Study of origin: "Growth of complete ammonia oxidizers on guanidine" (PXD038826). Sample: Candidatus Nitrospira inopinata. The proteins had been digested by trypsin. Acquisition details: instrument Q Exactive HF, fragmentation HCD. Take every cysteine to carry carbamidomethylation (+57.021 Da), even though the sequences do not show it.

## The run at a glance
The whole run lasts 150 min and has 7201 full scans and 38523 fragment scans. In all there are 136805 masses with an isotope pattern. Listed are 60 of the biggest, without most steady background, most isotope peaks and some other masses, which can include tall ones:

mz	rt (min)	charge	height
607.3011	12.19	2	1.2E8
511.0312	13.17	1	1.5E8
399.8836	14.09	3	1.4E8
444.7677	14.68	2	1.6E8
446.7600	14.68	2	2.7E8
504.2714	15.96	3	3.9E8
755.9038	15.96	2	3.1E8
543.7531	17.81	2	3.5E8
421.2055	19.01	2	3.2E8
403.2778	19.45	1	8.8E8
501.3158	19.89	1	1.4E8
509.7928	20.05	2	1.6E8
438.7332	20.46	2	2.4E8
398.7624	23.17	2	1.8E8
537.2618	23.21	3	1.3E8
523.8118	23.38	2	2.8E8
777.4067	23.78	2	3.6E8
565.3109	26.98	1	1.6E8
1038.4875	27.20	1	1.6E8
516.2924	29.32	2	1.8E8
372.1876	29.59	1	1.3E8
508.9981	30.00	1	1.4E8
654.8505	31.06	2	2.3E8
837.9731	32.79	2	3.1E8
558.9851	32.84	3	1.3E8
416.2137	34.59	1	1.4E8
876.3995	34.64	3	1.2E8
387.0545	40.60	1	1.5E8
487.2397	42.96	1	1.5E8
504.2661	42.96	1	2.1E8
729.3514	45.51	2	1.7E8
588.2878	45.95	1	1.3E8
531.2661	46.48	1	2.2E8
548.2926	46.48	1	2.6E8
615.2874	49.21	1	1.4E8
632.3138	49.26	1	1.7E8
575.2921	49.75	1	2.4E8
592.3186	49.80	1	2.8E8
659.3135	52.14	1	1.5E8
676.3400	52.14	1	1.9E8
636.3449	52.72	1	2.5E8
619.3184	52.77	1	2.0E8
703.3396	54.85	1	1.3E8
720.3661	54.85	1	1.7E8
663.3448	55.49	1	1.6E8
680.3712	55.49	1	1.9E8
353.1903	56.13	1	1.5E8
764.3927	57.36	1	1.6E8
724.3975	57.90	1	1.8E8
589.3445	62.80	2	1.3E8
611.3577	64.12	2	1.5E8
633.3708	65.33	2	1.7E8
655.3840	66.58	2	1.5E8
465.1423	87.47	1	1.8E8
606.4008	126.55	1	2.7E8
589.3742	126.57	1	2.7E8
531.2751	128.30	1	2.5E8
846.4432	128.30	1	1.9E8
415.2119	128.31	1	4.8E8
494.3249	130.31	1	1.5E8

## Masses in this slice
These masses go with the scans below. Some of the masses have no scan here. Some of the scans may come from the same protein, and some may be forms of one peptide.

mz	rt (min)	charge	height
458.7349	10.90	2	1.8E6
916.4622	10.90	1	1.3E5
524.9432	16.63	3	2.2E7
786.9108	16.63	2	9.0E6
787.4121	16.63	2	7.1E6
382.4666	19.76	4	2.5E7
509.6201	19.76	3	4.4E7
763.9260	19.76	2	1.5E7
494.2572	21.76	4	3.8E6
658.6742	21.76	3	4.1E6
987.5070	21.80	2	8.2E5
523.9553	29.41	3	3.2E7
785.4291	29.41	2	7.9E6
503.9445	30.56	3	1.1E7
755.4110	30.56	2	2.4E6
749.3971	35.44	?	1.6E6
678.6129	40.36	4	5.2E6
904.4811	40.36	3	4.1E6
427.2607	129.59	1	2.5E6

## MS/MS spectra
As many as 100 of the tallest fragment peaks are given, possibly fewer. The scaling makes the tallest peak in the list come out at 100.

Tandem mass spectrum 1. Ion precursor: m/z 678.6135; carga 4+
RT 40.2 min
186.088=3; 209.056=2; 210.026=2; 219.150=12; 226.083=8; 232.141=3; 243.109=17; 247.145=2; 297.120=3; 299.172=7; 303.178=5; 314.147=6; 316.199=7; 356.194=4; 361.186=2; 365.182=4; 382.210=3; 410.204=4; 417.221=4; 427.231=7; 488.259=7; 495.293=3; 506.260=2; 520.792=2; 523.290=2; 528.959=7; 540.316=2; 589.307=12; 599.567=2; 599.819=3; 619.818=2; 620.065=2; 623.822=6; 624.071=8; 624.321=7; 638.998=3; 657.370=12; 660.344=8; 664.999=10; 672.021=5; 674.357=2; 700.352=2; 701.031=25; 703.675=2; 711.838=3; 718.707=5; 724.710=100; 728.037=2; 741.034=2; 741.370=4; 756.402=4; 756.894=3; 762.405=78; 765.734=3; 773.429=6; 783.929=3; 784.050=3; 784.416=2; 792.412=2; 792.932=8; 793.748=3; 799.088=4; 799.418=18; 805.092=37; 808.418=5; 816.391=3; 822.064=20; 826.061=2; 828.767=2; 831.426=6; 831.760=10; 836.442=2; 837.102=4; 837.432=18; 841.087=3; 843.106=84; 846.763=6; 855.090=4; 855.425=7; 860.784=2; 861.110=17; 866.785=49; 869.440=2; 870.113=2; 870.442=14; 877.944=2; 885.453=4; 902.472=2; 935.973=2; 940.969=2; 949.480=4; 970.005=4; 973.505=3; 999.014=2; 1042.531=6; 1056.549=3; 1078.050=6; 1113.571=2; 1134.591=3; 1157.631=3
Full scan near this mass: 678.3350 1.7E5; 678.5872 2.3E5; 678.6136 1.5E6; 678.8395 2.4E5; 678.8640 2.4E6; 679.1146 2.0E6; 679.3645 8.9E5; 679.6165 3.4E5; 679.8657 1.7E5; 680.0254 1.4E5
Peak identities:
  303.178 y2
  417.221 y3
  488.259 y4
  589.307 y5
  660.344 y6
  773.429 y7
  902.472 y8
  973.505 y9
  1157.631 y11
  657.370 y12^2+
  792.932 y14^2+
  528.959 y14^3+
  638.998 y17^3+
  672.021 y18^3+
  701.031 y19^3+
  724.710 y20^3+
  762.405 y21^3+
  805.092 y22^3+
  843.106 y23^3+
  866.785 y24^3+
  299.172 b3
  427.231 b4
  540.316 b5
  970.005 b18^2+
  756.402 y7-NH3
  885.453 y8-NH3
  783.929 y14-H2O^2+
  784.416 y14-NH3^2+
  949.480 y17-NH3^2+
  999.014 y18-NH3^2+
  1042.531 y19-NH3^2+
  1078.050 y20-NH3^2+
  1134.591 y21-NH3^2+
  410.204 b4-NH3
  523.290 b5-NH3
  674.357 parent-NH3^4+
  186.088 int AN
  243.109 int NQ
  314.147 int ANQ
  356.194 int NQL
Peptide call: LANQLASVQSDRDRLAAELATANQR (confidence 0.99)

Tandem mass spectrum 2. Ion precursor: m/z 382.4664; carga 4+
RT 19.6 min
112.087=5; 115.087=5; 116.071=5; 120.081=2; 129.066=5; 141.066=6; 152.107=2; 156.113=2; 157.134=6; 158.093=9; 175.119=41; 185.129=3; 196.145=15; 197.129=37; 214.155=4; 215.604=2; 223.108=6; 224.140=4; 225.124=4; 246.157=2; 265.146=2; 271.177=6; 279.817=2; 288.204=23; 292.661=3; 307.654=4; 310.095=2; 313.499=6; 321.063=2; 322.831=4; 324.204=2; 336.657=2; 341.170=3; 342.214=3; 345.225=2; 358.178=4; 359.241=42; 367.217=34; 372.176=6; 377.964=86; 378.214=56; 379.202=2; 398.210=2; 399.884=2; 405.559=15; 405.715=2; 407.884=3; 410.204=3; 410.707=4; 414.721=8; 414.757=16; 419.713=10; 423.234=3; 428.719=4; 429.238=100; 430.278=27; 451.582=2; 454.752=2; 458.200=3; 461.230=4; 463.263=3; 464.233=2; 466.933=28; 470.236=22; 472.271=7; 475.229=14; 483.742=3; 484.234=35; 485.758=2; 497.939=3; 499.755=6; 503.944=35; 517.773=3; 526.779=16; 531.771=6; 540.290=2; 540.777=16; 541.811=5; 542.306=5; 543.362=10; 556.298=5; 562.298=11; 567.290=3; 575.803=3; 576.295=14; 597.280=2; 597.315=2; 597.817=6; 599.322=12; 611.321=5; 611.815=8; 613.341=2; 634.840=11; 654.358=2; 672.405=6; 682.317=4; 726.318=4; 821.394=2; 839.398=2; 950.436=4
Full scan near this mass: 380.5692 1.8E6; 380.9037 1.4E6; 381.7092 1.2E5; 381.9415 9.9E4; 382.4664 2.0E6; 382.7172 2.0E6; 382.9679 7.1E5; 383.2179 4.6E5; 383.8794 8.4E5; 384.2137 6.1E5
Peak identities:
  175.119 y1
  288.204 y2
  359.241 y3
  430.278 y4
  543.362 y5
  672.405 y6
  414.757 y7^2+
  472.271 y8^2+
  367.217 y9^3+
  405.559 y10^3+
  429.238 y11^3+
  466.933 y12^3+
  292.661 b5^2+
  451.582 b12^3+
  158.093 y1-NH3
  271.177 y2-NH3
  342.214 y3-NH3
  463.263 y8-H2O^2+
  541.811 y9-NH3^2+
  599.322 y10-NH3^2+
  634.840 y11-NH3^2+
  224.140 b2-H2O
  225.124 b2-NH3
  410.204 b4-H2O
  567.290 b5-NH3
  682.317 b6-NH3
  341.170 b6-H2O^2+
  419.713 b7-NH3^2+
  483.742 b8-H2O^2+
  484.234 b8-NH3^2+
  540.290 b9-H2O^2+
  540.777 b9-NH3^2+
  575.803 b10-H2O^2+
  576.295 b10-NH3^2+
  611.321 b11-H2O^2+
  611.815 b11-NH3^2+
  214.155 a2
  377.964 parent-H2O^4+
  378.214 parent-NH3^4+
  157.134 int LA-CO
  185.129 int LA
  458.200 int ADRD
  112.087 immonium R-NH3
Peptide call: QLADRDRELAALR (confidence 0.99)

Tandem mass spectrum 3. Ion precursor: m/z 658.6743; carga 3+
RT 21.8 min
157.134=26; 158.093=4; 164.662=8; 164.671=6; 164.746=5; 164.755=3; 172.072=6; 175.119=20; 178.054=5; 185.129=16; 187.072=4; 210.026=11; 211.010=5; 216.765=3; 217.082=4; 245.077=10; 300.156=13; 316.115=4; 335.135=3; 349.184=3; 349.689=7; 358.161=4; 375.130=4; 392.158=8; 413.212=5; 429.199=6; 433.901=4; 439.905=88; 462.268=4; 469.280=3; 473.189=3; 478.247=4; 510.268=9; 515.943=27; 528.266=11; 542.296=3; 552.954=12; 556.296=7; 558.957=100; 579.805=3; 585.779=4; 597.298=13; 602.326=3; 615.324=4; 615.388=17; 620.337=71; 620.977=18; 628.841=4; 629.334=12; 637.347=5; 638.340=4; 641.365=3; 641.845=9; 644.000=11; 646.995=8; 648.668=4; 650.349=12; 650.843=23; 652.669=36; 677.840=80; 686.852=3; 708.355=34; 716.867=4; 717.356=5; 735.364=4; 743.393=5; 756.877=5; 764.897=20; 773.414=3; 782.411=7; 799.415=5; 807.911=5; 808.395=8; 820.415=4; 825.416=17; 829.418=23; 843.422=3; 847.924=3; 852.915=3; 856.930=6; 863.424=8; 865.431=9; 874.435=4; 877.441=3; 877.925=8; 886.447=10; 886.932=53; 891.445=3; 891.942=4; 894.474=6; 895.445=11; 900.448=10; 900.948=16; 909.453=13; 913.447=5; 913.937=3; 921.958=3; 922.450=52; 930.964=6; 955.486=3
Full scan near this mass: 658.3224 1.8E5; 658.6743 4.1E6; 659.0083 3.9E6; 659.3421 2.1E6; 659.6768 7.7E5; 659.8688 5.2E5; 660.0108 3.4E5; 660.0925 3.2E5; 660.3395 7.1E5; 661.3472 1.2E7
Peak identities:
  175.119 y1
  349.184 y3
  462.268 y4
  620.337 y6
  735.364 y7
  863.424 y8
  510.268 y9^2+
  716.867 y13^2+
  773.414 y14^2+
  558.957 y15^3+
  895.445 y16^2+
  597.298 y16^3+
  930.964 y17^2+
  620.977 y17^3+
  185.129 b2
  300.156 b3
  429.199 b4
  955.486 b9
  478.247 b9^2+
  556.296 b10^2+
  677.840 b12^2+
  756.877 b14^2+
  856.930 b16^2+
  900.448 b17^2+
  158.093 y1-NH3
  602.326 y6-H2O
  717.356 y7-H2O
  579.805 y10-NH3^2+
  615.324 y11-NH3^2+
  650.349 y12-H2O^2+
  650.843 y12-NH3^2+
  708.355 y13-NH3^2+
  764.897 y14-NH3^2+
  829.418 y15-NH3^2+
  886.447 y16-H2O^2+
  886.932 y16-NH3^2+
  921.958 y17-H2O^2+
  922.450 y17-NH3^2+
  847.924 b16-H2O^2+
  891.445 b17-H2O^2+
  891.942 b17-NH3^2+
  157.134 a2
  652.669 parent-H2O^3+
  187.072 int AD
  217.082 int DE-CO
  245.077 int DE
  316.115 int ADE
  358.161 int DEL
  473.189 int DELD
  900.948 b17^2+ M+1
Peptide call: LADELDAARRQN[Deamidated]GTLSSR (confidence 0.99)

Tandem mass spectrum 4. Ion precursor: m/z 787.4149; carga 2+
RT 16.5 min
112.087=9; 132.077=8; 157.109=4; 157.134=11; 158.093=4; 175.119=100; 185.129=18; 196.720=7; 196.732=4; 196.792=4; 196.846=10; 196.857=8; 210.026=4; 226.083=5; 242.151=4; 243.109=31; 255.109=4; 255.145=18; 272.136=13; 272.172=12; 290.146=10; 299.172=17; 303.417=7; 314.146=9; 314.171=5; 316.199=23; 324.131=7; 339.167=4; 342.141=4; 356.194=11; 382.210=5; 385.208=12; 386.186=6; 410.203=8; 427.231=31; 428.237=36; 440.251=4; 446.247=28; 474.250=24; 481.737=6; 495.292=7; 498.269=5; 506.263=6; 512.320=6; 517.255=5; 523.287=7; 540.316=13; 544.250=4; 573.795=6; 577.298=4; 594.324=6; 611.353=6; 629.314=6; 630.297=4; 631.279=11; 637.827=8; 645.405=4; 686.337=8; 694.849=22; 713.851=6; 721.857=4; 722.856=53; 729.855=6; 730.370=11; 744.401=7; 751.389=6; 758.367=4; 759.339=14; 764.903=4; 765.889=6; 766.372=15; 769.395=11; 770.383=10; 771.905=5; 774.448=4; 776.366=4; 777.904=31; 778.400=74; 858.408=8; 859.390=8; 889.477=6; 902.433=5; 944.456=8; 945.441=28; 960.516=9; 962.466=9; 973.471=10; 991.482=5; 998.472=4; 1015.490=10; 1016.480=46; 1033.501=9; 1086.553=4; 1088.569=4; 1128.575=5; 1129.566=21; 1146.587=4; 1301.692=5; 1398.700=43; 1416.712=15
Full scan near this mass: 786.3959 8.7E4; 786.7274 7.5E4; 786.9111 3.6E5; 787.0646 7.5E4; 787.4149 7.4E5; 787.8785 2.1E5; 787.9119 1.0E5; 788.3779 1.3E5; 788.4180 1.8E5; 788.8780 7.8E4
Peak identities:
  175.119 y1
  290.146 y2
  446.247 y3
  776.366 y6
  962.466 y8
  481.737 y8^2+
  1033.501 y9
  517.255 y9^2+
  1146.587 y10
  573.795 y10^2+
  637.827 y11^2+
  694.849 y12^2+
  730.370 y13^2+
  185.129 b2
  299.172 b3
  427.231 b4
  540.316 b5
  611.353 b6
  1398.700 b13
  157.109 y1-H2O
  158.093 y1-NH3
  272.136 y2-H2O
  428.237 y3-H2O
  544.250 y4-NH3
  630.297 y5-H2O
  631.279 y5-NH3
  759.339 y6-NH3
  858.408 y7-NH3
  944.456 y8-H2O
  945.441 y8-NH3
  1015.490 y9-H2O
  1016.480 y9-NH3
  1128.575 y10-H2O
  1129.566 y10-NH3
  629.314 y11-NH3^2+
  686.337 y12-NH3^2+
  721.857 y13-NH3^2+
  410.203 b4-NH3
  523.287 b5-NH3
  594.324 b6-NH3
  157.134 a2
  512.320 a5
  777.904 parent-H2O^2+
  778.400 parent-NH3^2+
  242.151 int QL
  243.109 int NQ
  314.146 int ANQ
  356.194 int NQL
  112.087 immonium R-NH3
Peptide call: LANQLASVQSDRDR with an M+1 precursor (confidence 0.99)

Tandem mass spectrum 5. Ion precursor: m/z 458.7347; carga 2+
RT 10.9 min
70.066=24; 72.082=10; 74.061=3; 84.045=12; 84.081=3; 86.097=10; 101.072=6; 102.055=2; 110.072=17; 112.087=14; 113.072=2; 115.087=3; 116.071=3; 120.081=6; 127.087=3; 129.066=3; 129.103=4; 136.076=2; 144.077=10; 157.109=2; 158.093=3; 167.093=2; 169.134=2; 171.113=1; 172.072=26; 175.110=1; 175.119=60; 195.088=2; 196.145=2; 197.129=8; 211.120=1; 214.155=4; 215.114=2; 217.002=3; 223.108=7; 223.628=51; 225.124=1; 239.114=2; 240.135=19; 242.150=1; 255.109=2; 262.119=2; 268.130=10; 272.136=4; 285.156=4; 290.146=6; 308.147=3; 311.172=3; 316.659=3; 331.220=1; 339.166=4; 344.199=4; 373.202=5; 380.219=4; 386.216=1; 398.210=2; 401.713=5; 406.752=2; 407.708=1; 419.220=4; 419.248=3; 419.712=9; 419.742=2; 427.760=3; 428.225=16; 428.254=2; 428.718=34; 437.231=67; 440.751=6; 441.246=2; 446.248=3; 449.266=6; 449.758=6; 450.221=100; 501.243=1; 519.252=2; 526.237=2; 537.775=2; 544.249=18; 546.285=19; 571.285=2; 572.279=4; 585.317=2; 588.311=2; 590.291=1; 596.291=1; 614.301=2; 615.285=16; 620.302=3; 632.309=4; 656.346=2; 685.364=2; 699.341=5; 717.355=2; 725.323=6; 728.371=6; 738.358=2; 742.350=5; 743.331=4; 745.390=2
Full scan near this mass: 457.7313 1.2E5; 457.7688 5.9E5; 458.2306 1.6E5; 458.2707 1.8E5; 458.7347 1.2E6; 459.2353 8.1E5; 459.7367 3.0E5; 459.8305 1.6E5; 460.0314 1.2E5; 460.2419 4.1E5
Peak identities:
  175.119 y1
  290.146 y2
  446.248 y3
  632.309 y5
  316.659 y5^2+
  745.390 y6
  373.202 y6^2+
  172.072 b1
  285.156 b2
  742.350 b6
  157.109 y1-H2O
  158.093 y1-NH3
  272.136 y2-H2O
  544.249 y4-NH3
  614.301 y5-H2O
  615.285 y5-NH3
  308.147 y5-NH3^2+
  728.371 y6-NH3
  268.130 b2-NH3
  339.166 b3-NH3
  725.323 b6-NH3
  144.077 a1
  450.221 parent-NH3^2+
  84.045 immonium Q-NH3
  86.097 immonium L/I
  101.072 immonium Q
  112.087 immonium R-NH3
Peptide call: [Carbamyl]-QLADRDR (confidence 0.90)

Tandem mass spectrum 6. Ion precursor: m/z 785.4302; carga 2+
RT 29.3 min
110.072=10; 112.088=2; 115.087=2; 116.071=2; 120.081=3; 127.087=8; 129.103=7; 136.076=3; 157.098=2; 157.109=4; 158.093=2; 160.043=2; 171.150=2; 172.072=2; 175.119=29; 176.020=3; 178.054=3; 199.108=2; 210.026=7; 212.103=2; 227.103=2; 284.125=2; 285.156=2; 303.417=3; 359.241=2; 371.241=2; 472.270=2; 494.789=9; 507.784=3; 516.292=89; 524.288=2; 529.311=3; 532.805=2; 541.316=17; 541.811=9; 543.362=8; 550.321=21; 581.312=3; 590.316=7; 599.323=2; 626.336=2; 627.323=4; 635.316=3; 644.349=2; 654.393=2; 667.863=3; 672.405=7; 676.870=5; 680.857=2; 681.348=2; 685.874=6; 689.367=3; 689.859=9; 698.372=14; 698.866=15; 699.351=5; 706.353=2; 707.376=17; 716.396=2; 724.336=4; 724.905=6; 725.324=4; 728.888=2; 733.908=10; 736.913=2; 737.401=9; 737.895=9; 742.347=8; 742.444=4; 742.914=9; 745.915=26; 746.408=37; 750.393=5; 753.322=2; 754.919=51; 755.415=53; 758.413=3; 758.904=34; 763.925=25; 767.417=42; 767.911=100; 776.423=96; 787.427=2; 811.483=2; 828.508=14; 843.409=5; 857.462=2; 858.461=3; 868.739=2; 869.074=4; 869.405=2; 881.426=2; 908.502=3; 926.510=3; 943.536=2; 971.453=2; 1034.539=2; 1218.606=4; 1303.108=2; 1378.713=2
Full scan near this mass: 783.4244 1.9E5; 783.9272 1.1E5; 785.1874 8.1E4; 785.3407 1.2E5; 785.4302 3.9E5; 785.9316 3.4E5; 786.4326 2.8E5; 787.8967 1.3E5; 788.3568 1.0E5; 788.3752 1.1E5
Relative to scan 2, this peptide measures about 43.01 Da heavier. Shared peaks include that scan's y1, y3, y5, y6 and y8^2+.
Peak identities:
  175.119 y1
  359.241 y3
  543.362 y5
  672.405 y6
  828.508 y7
  943.536 y8
  472.270 y8^2+
  550.321 y9^2+
  172.072 b1
  285.156 b2
  627.323 b5
  742.347 b6
  698.372 b12^2+
  157.109 y1-H2O
  158.093 y1-NH3
  654.393 y6-H2O
  811.483 y7-NH3
  926.510 y8-NH3
  541.316 y9-H2O^2+
  541.811 y9-NH3^2+
  599.323 y10-NH3^2+
  724.336 b6-H2O
  725.324 b6-NH3
  881.426 b7-NH3
  1378.713 b12-NH3
  689.367 b12-H2O^2+
  689.859 b12-NH3^2+
  776.423 parent-H2O^2+
  112.088 immonium R-NH3
Peptide call: [Carbamyl]-QLADRDRELAALR (confidence 0.90)

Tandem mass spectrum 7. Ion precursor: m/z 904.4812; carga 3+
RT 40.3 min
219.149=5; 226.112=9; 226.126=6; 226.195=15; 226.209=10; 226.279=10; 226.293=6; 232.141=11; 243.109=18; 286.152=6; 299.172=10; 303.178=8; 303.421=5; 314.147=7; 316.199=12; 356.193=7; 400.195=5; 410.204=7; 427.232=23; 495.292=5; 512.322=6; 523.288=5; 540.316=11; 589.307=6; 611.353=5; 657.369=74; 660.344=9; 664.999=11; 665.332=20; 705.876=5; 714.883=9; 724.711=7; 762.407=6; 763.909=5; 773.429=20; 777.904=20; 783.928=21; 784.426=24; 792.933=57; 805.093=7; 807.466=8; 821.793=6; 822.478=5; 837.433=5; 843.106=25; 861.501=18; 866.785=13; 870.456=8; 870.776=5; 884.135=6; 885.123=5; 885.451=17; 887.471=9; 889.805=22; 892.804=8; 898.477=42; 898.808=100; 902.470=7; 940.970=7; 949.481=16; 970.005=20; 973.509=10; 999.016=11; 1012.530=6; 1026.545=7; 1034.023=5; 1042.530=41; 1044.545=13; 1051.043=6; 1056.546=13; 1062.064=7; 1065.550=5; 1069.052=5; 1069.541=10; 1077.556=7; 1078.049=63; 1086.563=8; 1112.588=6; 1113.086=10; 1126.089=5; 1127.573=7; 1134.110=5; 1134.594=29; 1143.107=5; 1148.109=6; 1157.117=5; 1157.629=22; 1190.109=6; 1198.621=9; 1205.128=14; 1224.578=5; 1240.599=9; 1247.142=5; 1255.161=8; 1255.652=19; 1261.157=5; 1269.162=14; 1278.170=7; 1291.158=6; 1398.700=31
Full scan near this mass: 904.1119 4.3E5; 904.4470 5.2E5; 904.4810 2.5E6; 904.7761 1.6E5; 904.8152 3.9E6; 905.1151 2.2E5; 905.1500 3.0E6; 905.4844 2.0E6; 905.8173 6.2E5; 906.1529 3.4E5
The same neutral mass as scan 1, in a different charge state and at about the same time. Shared peaks include that scan's y8, y9, y11, y12^2+, y14^2+, y22^3+, y23^3+ and y24^3+.
Peak identities:
  303.178 y2
  589.307 y5
  660.344 y6
  773.429 y7
  902.470 y8
  973.509 y9
  1044.545 y10
  1157.629 y11
  657.369 y12^2+
  714.883 y13^2+
  792.933 y14^2+
  1051.043 y19^2+
  1086.563 y20^2+
  1143.107 y21^2+
  805.093 y22^3+
  843.106 y23^3+
  866.785 y24^3+
  299.172 b3
  427.232 b4
  540.316 b5
  611.353 b6
  1127.573 b11
  1398.700 b13
  777.904 b14^2+
  970.005 b18^2+
  1026.545 b19^2+
  1062.064 b20^2+
  1112.588 b21^2+
  1148.109 b22^2+
  1205.128 b23^2+
  1269.162 b24^2+
  286.152 y2-NH3
  400.195 y3-NH3
  885.451 y8-NH3
  705.876 y13-H2O^2+
  783.928 y14-H2O^2+
  784.426 y14-NH3^2+
  949.481 y17-NH3^2+
  999.016 y18-NH3^2+
  1042.530 y19-NH3^2+
  1077.556 y20-H2O^2+
  1078.049 y20-NH3^2+
  1134.594 y21-NH3^2+
  1198.621 y22-NH3^2+
  1255.161 y23-H2O^2+
  1255.652 y23-NH3^2+
  1291.158 y24-NH3^2+
  410.204 b4-NH3
  523.288 b5-NH3
  512.322 a5
  898.477 parent-H2O^3+
  898.808 parent-NH3^3+
  243.109 int NQ
  314.147 int ANQ
  356.193 int NQL
  1113.086 b21^2+ M+1
Peptide call: LANQLASVQSDRDRLAAELATANQR (confidence 0.99)

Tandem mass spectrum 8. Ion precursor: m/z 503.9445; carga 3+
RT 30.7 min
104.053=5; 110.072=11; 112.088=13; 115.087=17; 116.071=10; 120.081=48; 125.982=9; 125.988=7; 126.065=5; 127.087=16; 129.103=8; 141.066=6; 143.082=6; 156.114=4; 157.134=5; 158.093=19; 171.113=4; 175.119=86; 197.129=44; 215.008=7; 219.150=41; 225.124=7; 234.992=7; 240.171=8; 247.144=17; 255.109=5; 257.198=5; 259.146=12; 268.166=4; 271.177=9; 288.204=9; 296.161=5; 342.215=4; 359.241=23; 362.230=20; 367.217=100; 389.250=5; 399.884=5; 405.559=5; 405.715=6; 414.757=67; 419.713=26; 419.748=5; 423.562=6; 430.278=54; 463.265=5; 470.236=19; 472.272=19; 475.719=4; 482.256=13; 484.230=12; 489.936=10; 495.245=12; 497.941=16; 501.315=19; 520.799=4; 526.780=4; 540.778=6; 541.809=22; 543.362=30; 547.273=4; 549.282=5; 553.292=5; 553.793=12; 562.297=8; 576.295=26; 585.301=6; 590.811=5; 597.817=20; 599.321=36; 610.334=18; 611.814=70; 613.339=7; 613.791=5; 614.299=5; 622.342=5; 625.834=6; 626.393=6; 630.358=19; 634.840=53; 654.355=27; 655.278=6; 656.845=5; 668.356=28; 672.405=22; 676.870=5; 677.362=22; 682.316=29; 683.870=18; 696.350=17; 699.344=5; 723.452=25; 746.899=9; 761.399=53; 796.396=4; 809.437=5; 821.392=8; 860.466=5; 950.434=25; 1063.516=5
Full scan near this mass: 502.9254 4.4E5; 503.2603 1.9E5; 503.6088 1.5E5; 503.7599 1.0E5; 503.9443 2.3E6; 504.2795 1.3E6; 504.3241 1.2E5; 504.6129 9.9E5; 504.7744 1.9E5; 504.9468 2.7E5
Compared with scan 2, this peptide measures about 17.02 Da lighter. Shared peaks include that scan's y2, y3, y4, y5, y6, y7^2+, y8^2+ and y10^3+.
Peak identities:
  175.119 y1
  288.204 y2
  359.241 y3
  430.278 y4
  543.362 y5
  672.405 y6
  414.757 y7^2+
  472.272 y8^2+
  405.559 y10^3+
  225.124 b2
  296.161 b3
  682.316 b6
  419.713 b7^2+
  484.230 b8^2+
  540.778 b9^2+
  576.295 b10^2+
  611.814 b11^2+
  668.356 b12^2+
  158.093 y1-NH3
  271.177 y2-NH3
  342.215 y3-NH3
  463.265 y8-H2O^2+
  541.809 y9-NH3^2+
  599.321 y10-NH3^2+
  634.840 y11-NH3^2+
  549.282 b5-H2O
  821.392 b7-NH3
  950.434 b8-NH3
  475.719 b8-NH3^2+
  1063.516 b9-NH3
  197.129 a2
  268.166 a3
  497.941 parent-H2O^3+
  115.087 int AA-CO
  143.082 int AA
  112.088 immonium R-NH3
Peptide call: [Gln->pyro-Glu]-QLADRDRELAALR (confidence 0.99)

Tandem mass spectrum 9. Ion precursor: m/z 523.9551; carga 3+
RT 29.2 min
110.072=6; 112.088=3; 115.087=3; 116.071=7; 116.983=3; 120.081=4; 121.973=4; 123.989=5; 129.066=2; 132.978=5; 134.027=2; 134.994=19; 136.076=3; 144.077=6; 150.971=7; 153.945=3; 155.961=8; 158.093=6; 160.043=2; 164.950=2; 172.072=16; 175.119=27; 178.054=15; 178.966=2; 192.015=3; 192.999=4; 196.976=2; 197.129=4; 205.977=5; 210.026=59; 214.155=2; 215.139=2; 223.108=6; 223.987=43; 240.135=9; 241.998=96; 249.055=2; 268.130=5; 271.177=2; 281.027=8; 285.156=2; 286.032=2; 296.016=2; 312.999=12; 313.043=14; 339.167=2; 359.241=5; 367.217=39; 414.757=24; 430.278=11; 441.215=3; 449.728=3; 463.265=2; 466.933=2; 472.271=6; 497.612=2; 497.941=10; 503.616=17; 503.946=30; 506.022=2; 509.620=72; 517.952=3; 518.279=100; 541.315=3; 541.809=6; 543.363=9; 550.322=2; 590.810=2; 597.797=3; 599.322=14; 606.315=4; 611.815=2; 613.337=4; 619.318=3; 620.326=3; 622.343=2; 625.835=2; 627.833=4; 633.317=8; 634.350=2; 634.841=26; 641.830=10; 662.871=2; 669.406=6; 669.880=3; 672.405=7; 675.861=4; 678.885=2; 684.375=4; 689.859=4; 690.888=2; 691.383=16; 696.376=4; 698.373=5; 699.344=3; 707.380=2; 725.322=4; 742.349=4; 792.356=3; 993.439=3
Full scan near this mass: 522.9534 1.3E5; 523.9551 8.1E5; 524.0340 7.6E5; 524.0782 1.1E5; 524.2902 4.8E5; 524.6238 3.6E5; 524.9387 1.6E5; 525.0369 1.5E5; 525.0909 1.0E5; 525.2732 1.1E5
The same neutral mass as scan 6, at another charge and at about the same time. Recurring here: that scan's b6, b12^2+, y1, y3, y5, y6, y8^2+ and y9^2+.
Peak identities:
  175.119 y1
  359.241 y3
  430.278 y4
  543.363 y5
  672.405 y6
  414.757 y7^2+
  472.271 y8^2+
  550.322 y9^2+
  466.933 y12^3+
  172.072 b1
  285.156 b2
  742.349 b6
  449.728 b7^2+
  606.315 b10^2+
  641.830 b11^2+
  698.373 b12^2+
  158.093 y1-NH3
  271.177 y2-NH3
  463.265 y8-H2O^2+
  541.315 y9-H2O^2+
  541.809 y9-NH3^2+
  599.322 y10-NH3^2+
  634.350 y11-H2O^2+
  634.841 y11-NH3^2+
  690.888 y12-H2O^2+
  691.383 y12-NH3^2+
  268.130 b2-NH3
  339.167 b3-NH3
  725.322 b6-NH3
  441.215 b7-NH3^2+
  597.797 b10-NH3^2+
  633.317 b11-NH3^2+
  689.859 b12-NH3^2+
  144.077 a1
  517.952 parent-H2O^3+
  518.279 parent-NH3^3+
  112.088 immonium R-NH3
Peptide call: [Carbamyl]-QLADRDRELAALR (confidence 0.85); another sequence or form (confidence 0.15)

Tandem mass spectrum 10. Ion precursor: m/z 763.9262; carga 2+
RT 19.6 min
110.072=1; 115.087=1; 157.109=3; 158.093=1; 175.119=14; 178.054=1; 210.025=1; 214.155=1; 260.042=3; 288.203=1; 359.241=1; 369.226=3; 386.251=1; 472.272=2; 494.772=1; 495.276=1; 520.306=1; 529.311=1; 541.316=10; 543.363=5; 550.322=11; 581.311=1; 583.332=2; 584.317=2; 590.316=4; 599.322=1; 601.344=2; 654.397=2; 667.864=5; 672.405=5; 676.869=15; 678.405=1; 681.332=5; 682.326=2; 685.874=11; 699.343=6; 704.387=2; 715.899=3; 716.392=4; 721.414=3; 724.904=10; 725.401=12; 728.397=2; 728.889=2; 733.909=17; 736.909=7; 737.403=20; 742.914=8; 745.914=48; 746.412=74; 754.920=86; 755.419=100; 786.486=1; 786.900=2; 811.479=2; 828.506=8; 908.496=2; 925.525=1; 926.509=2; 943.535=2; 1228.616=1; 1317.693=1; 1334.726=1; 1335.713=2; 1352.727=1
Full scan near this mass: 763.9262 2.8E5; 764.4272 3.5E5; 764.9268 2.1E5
The same neutral mass as scan 2, at another charge and at about the same time. The peaks in common include scan 2's y1, y2, y3, y5, y6 and y8^2+.
Peak identities:
  175.119 y1
  288.203 y2
  359.241 y3
  543.363 y5
  672.405 y6
  828.506 y7
  943.535 y8
  472.272 y8^2+
  550.322 y9^2+
  584.317 b5
  699.343 b6
  1352.727 b12
  676.869 b12^2+
  157.109 y1-H2O
  158.093 y1-NH3
  654.397 y6-H2O
  811.479 y7-NH3
  925.525 y8-H2O
  926.509 y8-NH3
  541.316 y9-H2O^2+
  599.322 y10-NH3^2+
  681.332 b6-H2O
  1334.726 b12-H2O
  1335.713 b12-NH3
  667.864 b12-H2O^2+
  214.155 a2
  754.920 parent-H2O^2+
  755.419 parent-NH3^2+
Peptide call: QLADRDRELAALR (confidence 0.99)

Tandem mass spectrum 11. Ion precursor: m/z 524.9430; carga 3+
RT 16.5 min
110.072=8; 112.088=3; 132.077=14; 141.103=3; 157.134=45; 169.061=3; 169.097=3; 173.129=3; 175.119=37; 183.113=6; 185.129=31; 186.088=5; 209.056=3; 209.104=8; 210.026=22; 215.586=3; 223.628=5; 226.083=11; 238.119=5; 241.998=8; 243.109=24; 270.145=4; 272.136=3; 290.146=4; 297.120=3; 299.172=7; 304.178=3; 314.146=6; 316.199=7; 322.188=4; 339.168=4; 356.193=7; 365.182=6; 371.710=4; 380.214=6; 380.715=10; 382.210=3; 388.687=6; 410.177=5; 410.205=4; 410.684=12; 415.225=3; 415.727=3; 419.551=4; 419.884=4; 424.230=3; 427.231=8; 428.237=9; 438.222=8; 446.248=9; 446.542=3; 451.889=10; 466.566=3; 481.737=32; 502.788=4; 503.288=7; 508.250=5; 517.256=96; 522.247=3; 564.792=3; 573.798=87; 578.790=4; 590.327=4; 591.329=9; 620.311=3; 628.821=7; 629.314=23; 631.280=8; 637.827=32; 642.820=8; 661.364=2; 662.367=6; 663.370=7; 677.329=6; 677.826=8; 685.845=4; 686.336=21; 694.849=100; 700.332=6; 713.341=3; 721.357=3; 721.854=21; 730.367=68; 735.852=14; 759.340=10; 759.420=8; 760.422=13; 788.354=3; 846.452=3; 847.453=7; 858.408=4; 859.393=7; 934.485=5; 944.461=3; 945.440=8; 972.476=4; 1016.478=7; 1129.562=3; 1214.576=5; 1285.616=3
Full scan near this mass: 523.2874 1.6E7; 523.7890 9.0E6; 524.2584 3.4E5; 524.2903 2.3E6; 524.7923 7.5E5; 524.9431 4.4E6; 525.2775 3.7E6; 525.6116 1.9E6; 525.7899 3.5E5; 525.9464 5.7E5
Compared with scan 7, this peptide measures about 1138.61 Da lighter. The peaks in common include scan 7's b3 and b4. Moved by the same mass, divided by the ion's charge: scan 7's y14^2+ to 223.628 (y3^2+ here), y19^2+ to 481.737 (y8^2+ here), y20^2+ to 517.256 (y9^2+ here), y21^2+ to 573.798 (y10^2+ here).
Peak identities:
  175.119 y1
  290.146 y2
  446.248 y3
  223.628 y3^2+
  388.687 y6^2+
  438.222 y7^2+
  481.737 y8^2+
  517.256 y9^2+
  573.798 y10^2+
  637.827 y11^2+
  694.849 y12^2+
  730.367 y13^2+
  185.129 b2
  299.172 b3
  427.231 b4
  272.136 y2-H2O
  428.237 y3-H2O
  631.280 y5-NH3
  759.340 y6-NH3
  858.408 y7-NH3
  944.461 y8-H2O
  945.440 y8-NH3
  1016.478 y9-NH3
  508.250 y9-H2O^2+
  1129.562 y10-NH3
  564.792 y10-H2O^2+
  628.821 y11-H2O^2+
  629.314 y11-NH3^2+
  685.845 y12-H2O^2+
  686.336 y12-NH3^2+
  721.357 y13-H2O^2+
  721.854 y13-NH3^2+
  410.205 b4-NH3
  157.134 a2
  186.088 int AN
  243.109 int NQ
  314.146 int ANQ
  356.193 int NQL
  112.088 immonium R-NH3
Peptide call: LANQLASVQSDRDR (confidence 0.99)

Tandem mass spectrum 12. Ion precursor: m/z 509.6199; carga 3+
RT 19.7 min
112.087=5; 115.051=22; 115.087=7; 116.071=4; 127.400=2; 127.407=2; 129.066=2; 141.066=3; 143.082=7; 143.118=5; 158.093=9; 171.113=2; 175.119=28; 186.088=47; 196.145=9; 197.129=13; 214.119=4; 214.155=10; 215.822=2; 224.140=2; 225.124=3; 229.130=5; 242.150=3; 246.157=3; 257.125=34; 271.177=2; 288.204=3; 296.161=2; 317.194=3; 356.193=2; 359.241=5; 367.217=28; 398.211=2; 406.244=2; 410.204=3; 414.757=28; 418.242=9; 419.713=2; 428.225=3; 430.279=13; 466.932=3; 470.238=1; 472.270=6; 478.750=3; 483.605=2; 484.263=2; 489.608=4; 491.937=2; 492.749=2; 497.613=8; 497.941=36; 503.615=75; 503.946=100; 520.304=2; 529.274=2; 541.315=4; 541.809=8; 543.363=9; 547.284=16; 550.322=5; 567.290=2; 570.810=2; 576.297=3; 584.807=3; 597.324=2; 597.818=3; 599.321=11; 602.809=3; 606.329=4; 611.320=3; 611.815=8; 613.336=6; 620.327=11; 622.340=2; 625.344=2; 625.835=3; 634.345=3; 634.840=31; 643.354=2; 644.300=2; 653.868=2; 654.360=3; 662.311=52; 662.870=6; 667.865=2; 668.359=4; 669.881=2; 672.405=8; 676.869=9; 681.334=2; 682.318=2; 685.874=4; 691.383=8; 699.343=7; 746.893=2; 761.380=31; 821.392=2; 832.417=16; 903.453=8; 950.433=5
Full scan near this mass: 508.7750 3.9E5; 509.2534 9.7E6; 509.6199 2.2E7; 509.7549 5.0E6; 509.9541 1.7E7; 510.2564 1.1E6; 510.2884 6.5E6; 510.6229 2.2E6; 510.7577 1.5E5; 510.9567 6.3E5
The same neutral mass as scan 10, in a different charge state and at about the same time. The peaks in common include scan 10's b12^2+, y1, y2, y3, y5, y6, y8^2+ and y9^2+.
Peak identities:
  175.119 y1
  288.204 y2
  359.241 y3
  430.279 y4
  543.363 y5
  672.405 y6
  414.757 y7^2+
  472.270 y8^2+
  550.322 y9^2+
  643.354 y11^2+
  466.932 y12^3+
  242.150 b2
  699.343 b6
  428.225 b7^2+
  492.749 b8^2+
  584.807 b10^2+
  620.327 b11^2+
  676.869 b12^2+
  158.093 y1-NH3
  271.177 y2-NH3
  406.244 y7-NH3^2+
  541.315 y9-H2O^2+
  541.809 y9-NH3^2+
  599.321 y10-NH3^2+
  634.345 y11-H2O^2+
  634.840 y11-NH3^2+
  691.383 y12-NH3^2+
  224.140 b2-H2O
  225.124 b2-NH3
  296.161 b3-NH3
  410.204 b4-H2O
  567.290 b5-NH3
  681.334 b6-H2O
  682.318 b6-NH3
  419.713 b7-NH3^2+
  576.297 b10-NH3^2+
  611.320 b11-H2O^2+
  611.815 b11-NH3^2+
  667.865 b12-H2O^2+
  668.359 b12-NH3^2+
  214.155 a2
  503.615 parent-H2O^3+
  503.946 parent-NH3^3+
  115.087 int AA-CO
  143.082 int AA
  112.087 immonium R-NH3
Peptide call: QLADRDRELAALR (confidence 0.99)

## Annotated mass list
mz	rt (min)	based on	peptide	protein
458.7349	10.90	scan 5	[Carbamyl]-QLADRDR	Putative Outer membrane protein, OmpA/MotB family (A0A0S4L0I5)
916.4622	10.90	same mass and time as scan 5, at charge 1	[Carbamyl]-QLADRDR	Putative Outer membrane protein, OmpA/MotB family (A0A0S4L0I5)
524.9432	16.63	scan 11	LANQLASVQSDRDR	Putative Outer membrane protein, OmpA/MotB family (A0A0S4L0I5)
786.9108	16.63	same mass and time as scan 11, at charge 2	LANQLASVQSDRDR	Putative Outer membrane protein, OmpA/MotB family (A0A0S4L0I5)
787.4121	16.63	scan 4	LANQLASVQSDRDR with an M+1 precursor	Putative Outer membrane protein, OmpA/MotB family (A0A0S4L0I5)
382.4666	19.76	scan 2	QLADRDRELAALR	Putative Outer membrane protein, OmpA/MotB family (A0A0S4L0I5)
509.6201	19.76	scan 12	QLADRDRELAALR	Putative Outer membrane protein, OmpA/MotB family (A0A0S4L0I5)
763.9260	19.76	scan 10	QLADRDRELAALR	Putative Outer membrane protein, OmpA/MotB family (A0A0S4L0I5)
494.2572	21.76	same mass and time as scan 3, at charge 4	LADELDAARRQN[Deamidated]GTLSSR	Putative Outer membrane protein, OmpA/MotB family (A0A0S4L0I5)
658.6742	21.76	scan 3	LADELDAARRQN[Deamidated]GTLSSR	Putative Outer membrane protein, OmpA/MotB family (A0A0S4L0I5)
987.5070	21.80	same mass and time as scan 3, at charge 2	LADELDAARRQN[Deamidated]GTLSSR	Putative Outer membrane protein, OmpA/MotB family (A0A0S4L0I5)
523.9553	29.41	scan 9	[Carbamyl]-QLADRDRELAALR	Putative Outer membrane protein, OmpA/MotB family (A0A0S4L0I5)
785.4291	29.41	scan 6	[Carbamyl]-QLADRDRELAALR	Putative Outer membrane protein, OmpA/MotB family (A0A0S4L0I5)
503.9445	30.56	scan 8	[Gln->pyro-Glu]-QLADRDRELAALR	Putative Outer membrane protein, OmpA/MotB family (A0A0S4L0I5)
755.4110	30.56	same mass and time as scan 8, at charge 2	[Gln->pyro-Glu]-QLADRDRELAALR	Putative Outer membrane protein, OmpA/MotB family (A0A0S4L0I5)
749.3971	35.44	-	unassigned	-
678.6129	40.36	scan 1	LANQLASVQSDRDRLAAELATANQR	Putative Outer membrane protein, OmpA/MotB family (A0A0S4L0I5)
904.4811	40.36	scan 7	LANQLASVQSDRDRLAAELATANQR	Putative Outer membrane protein, OmpA/MotB family (A0A0S4L0I5)
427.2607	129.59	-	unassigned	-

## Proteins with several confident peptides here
- Scans 1, 2, 3, 4, 5, 6, 7, 8, 9, 10, 11 and 12: 5 peptides of Putative Outer membrane protein, OmpA/MotB family (NITINOP_3176, A0A0S4L0I5, Candidatus Nitrospira). These scans cover residues 68-85, 92-104 and 113-137 of its 304 residues.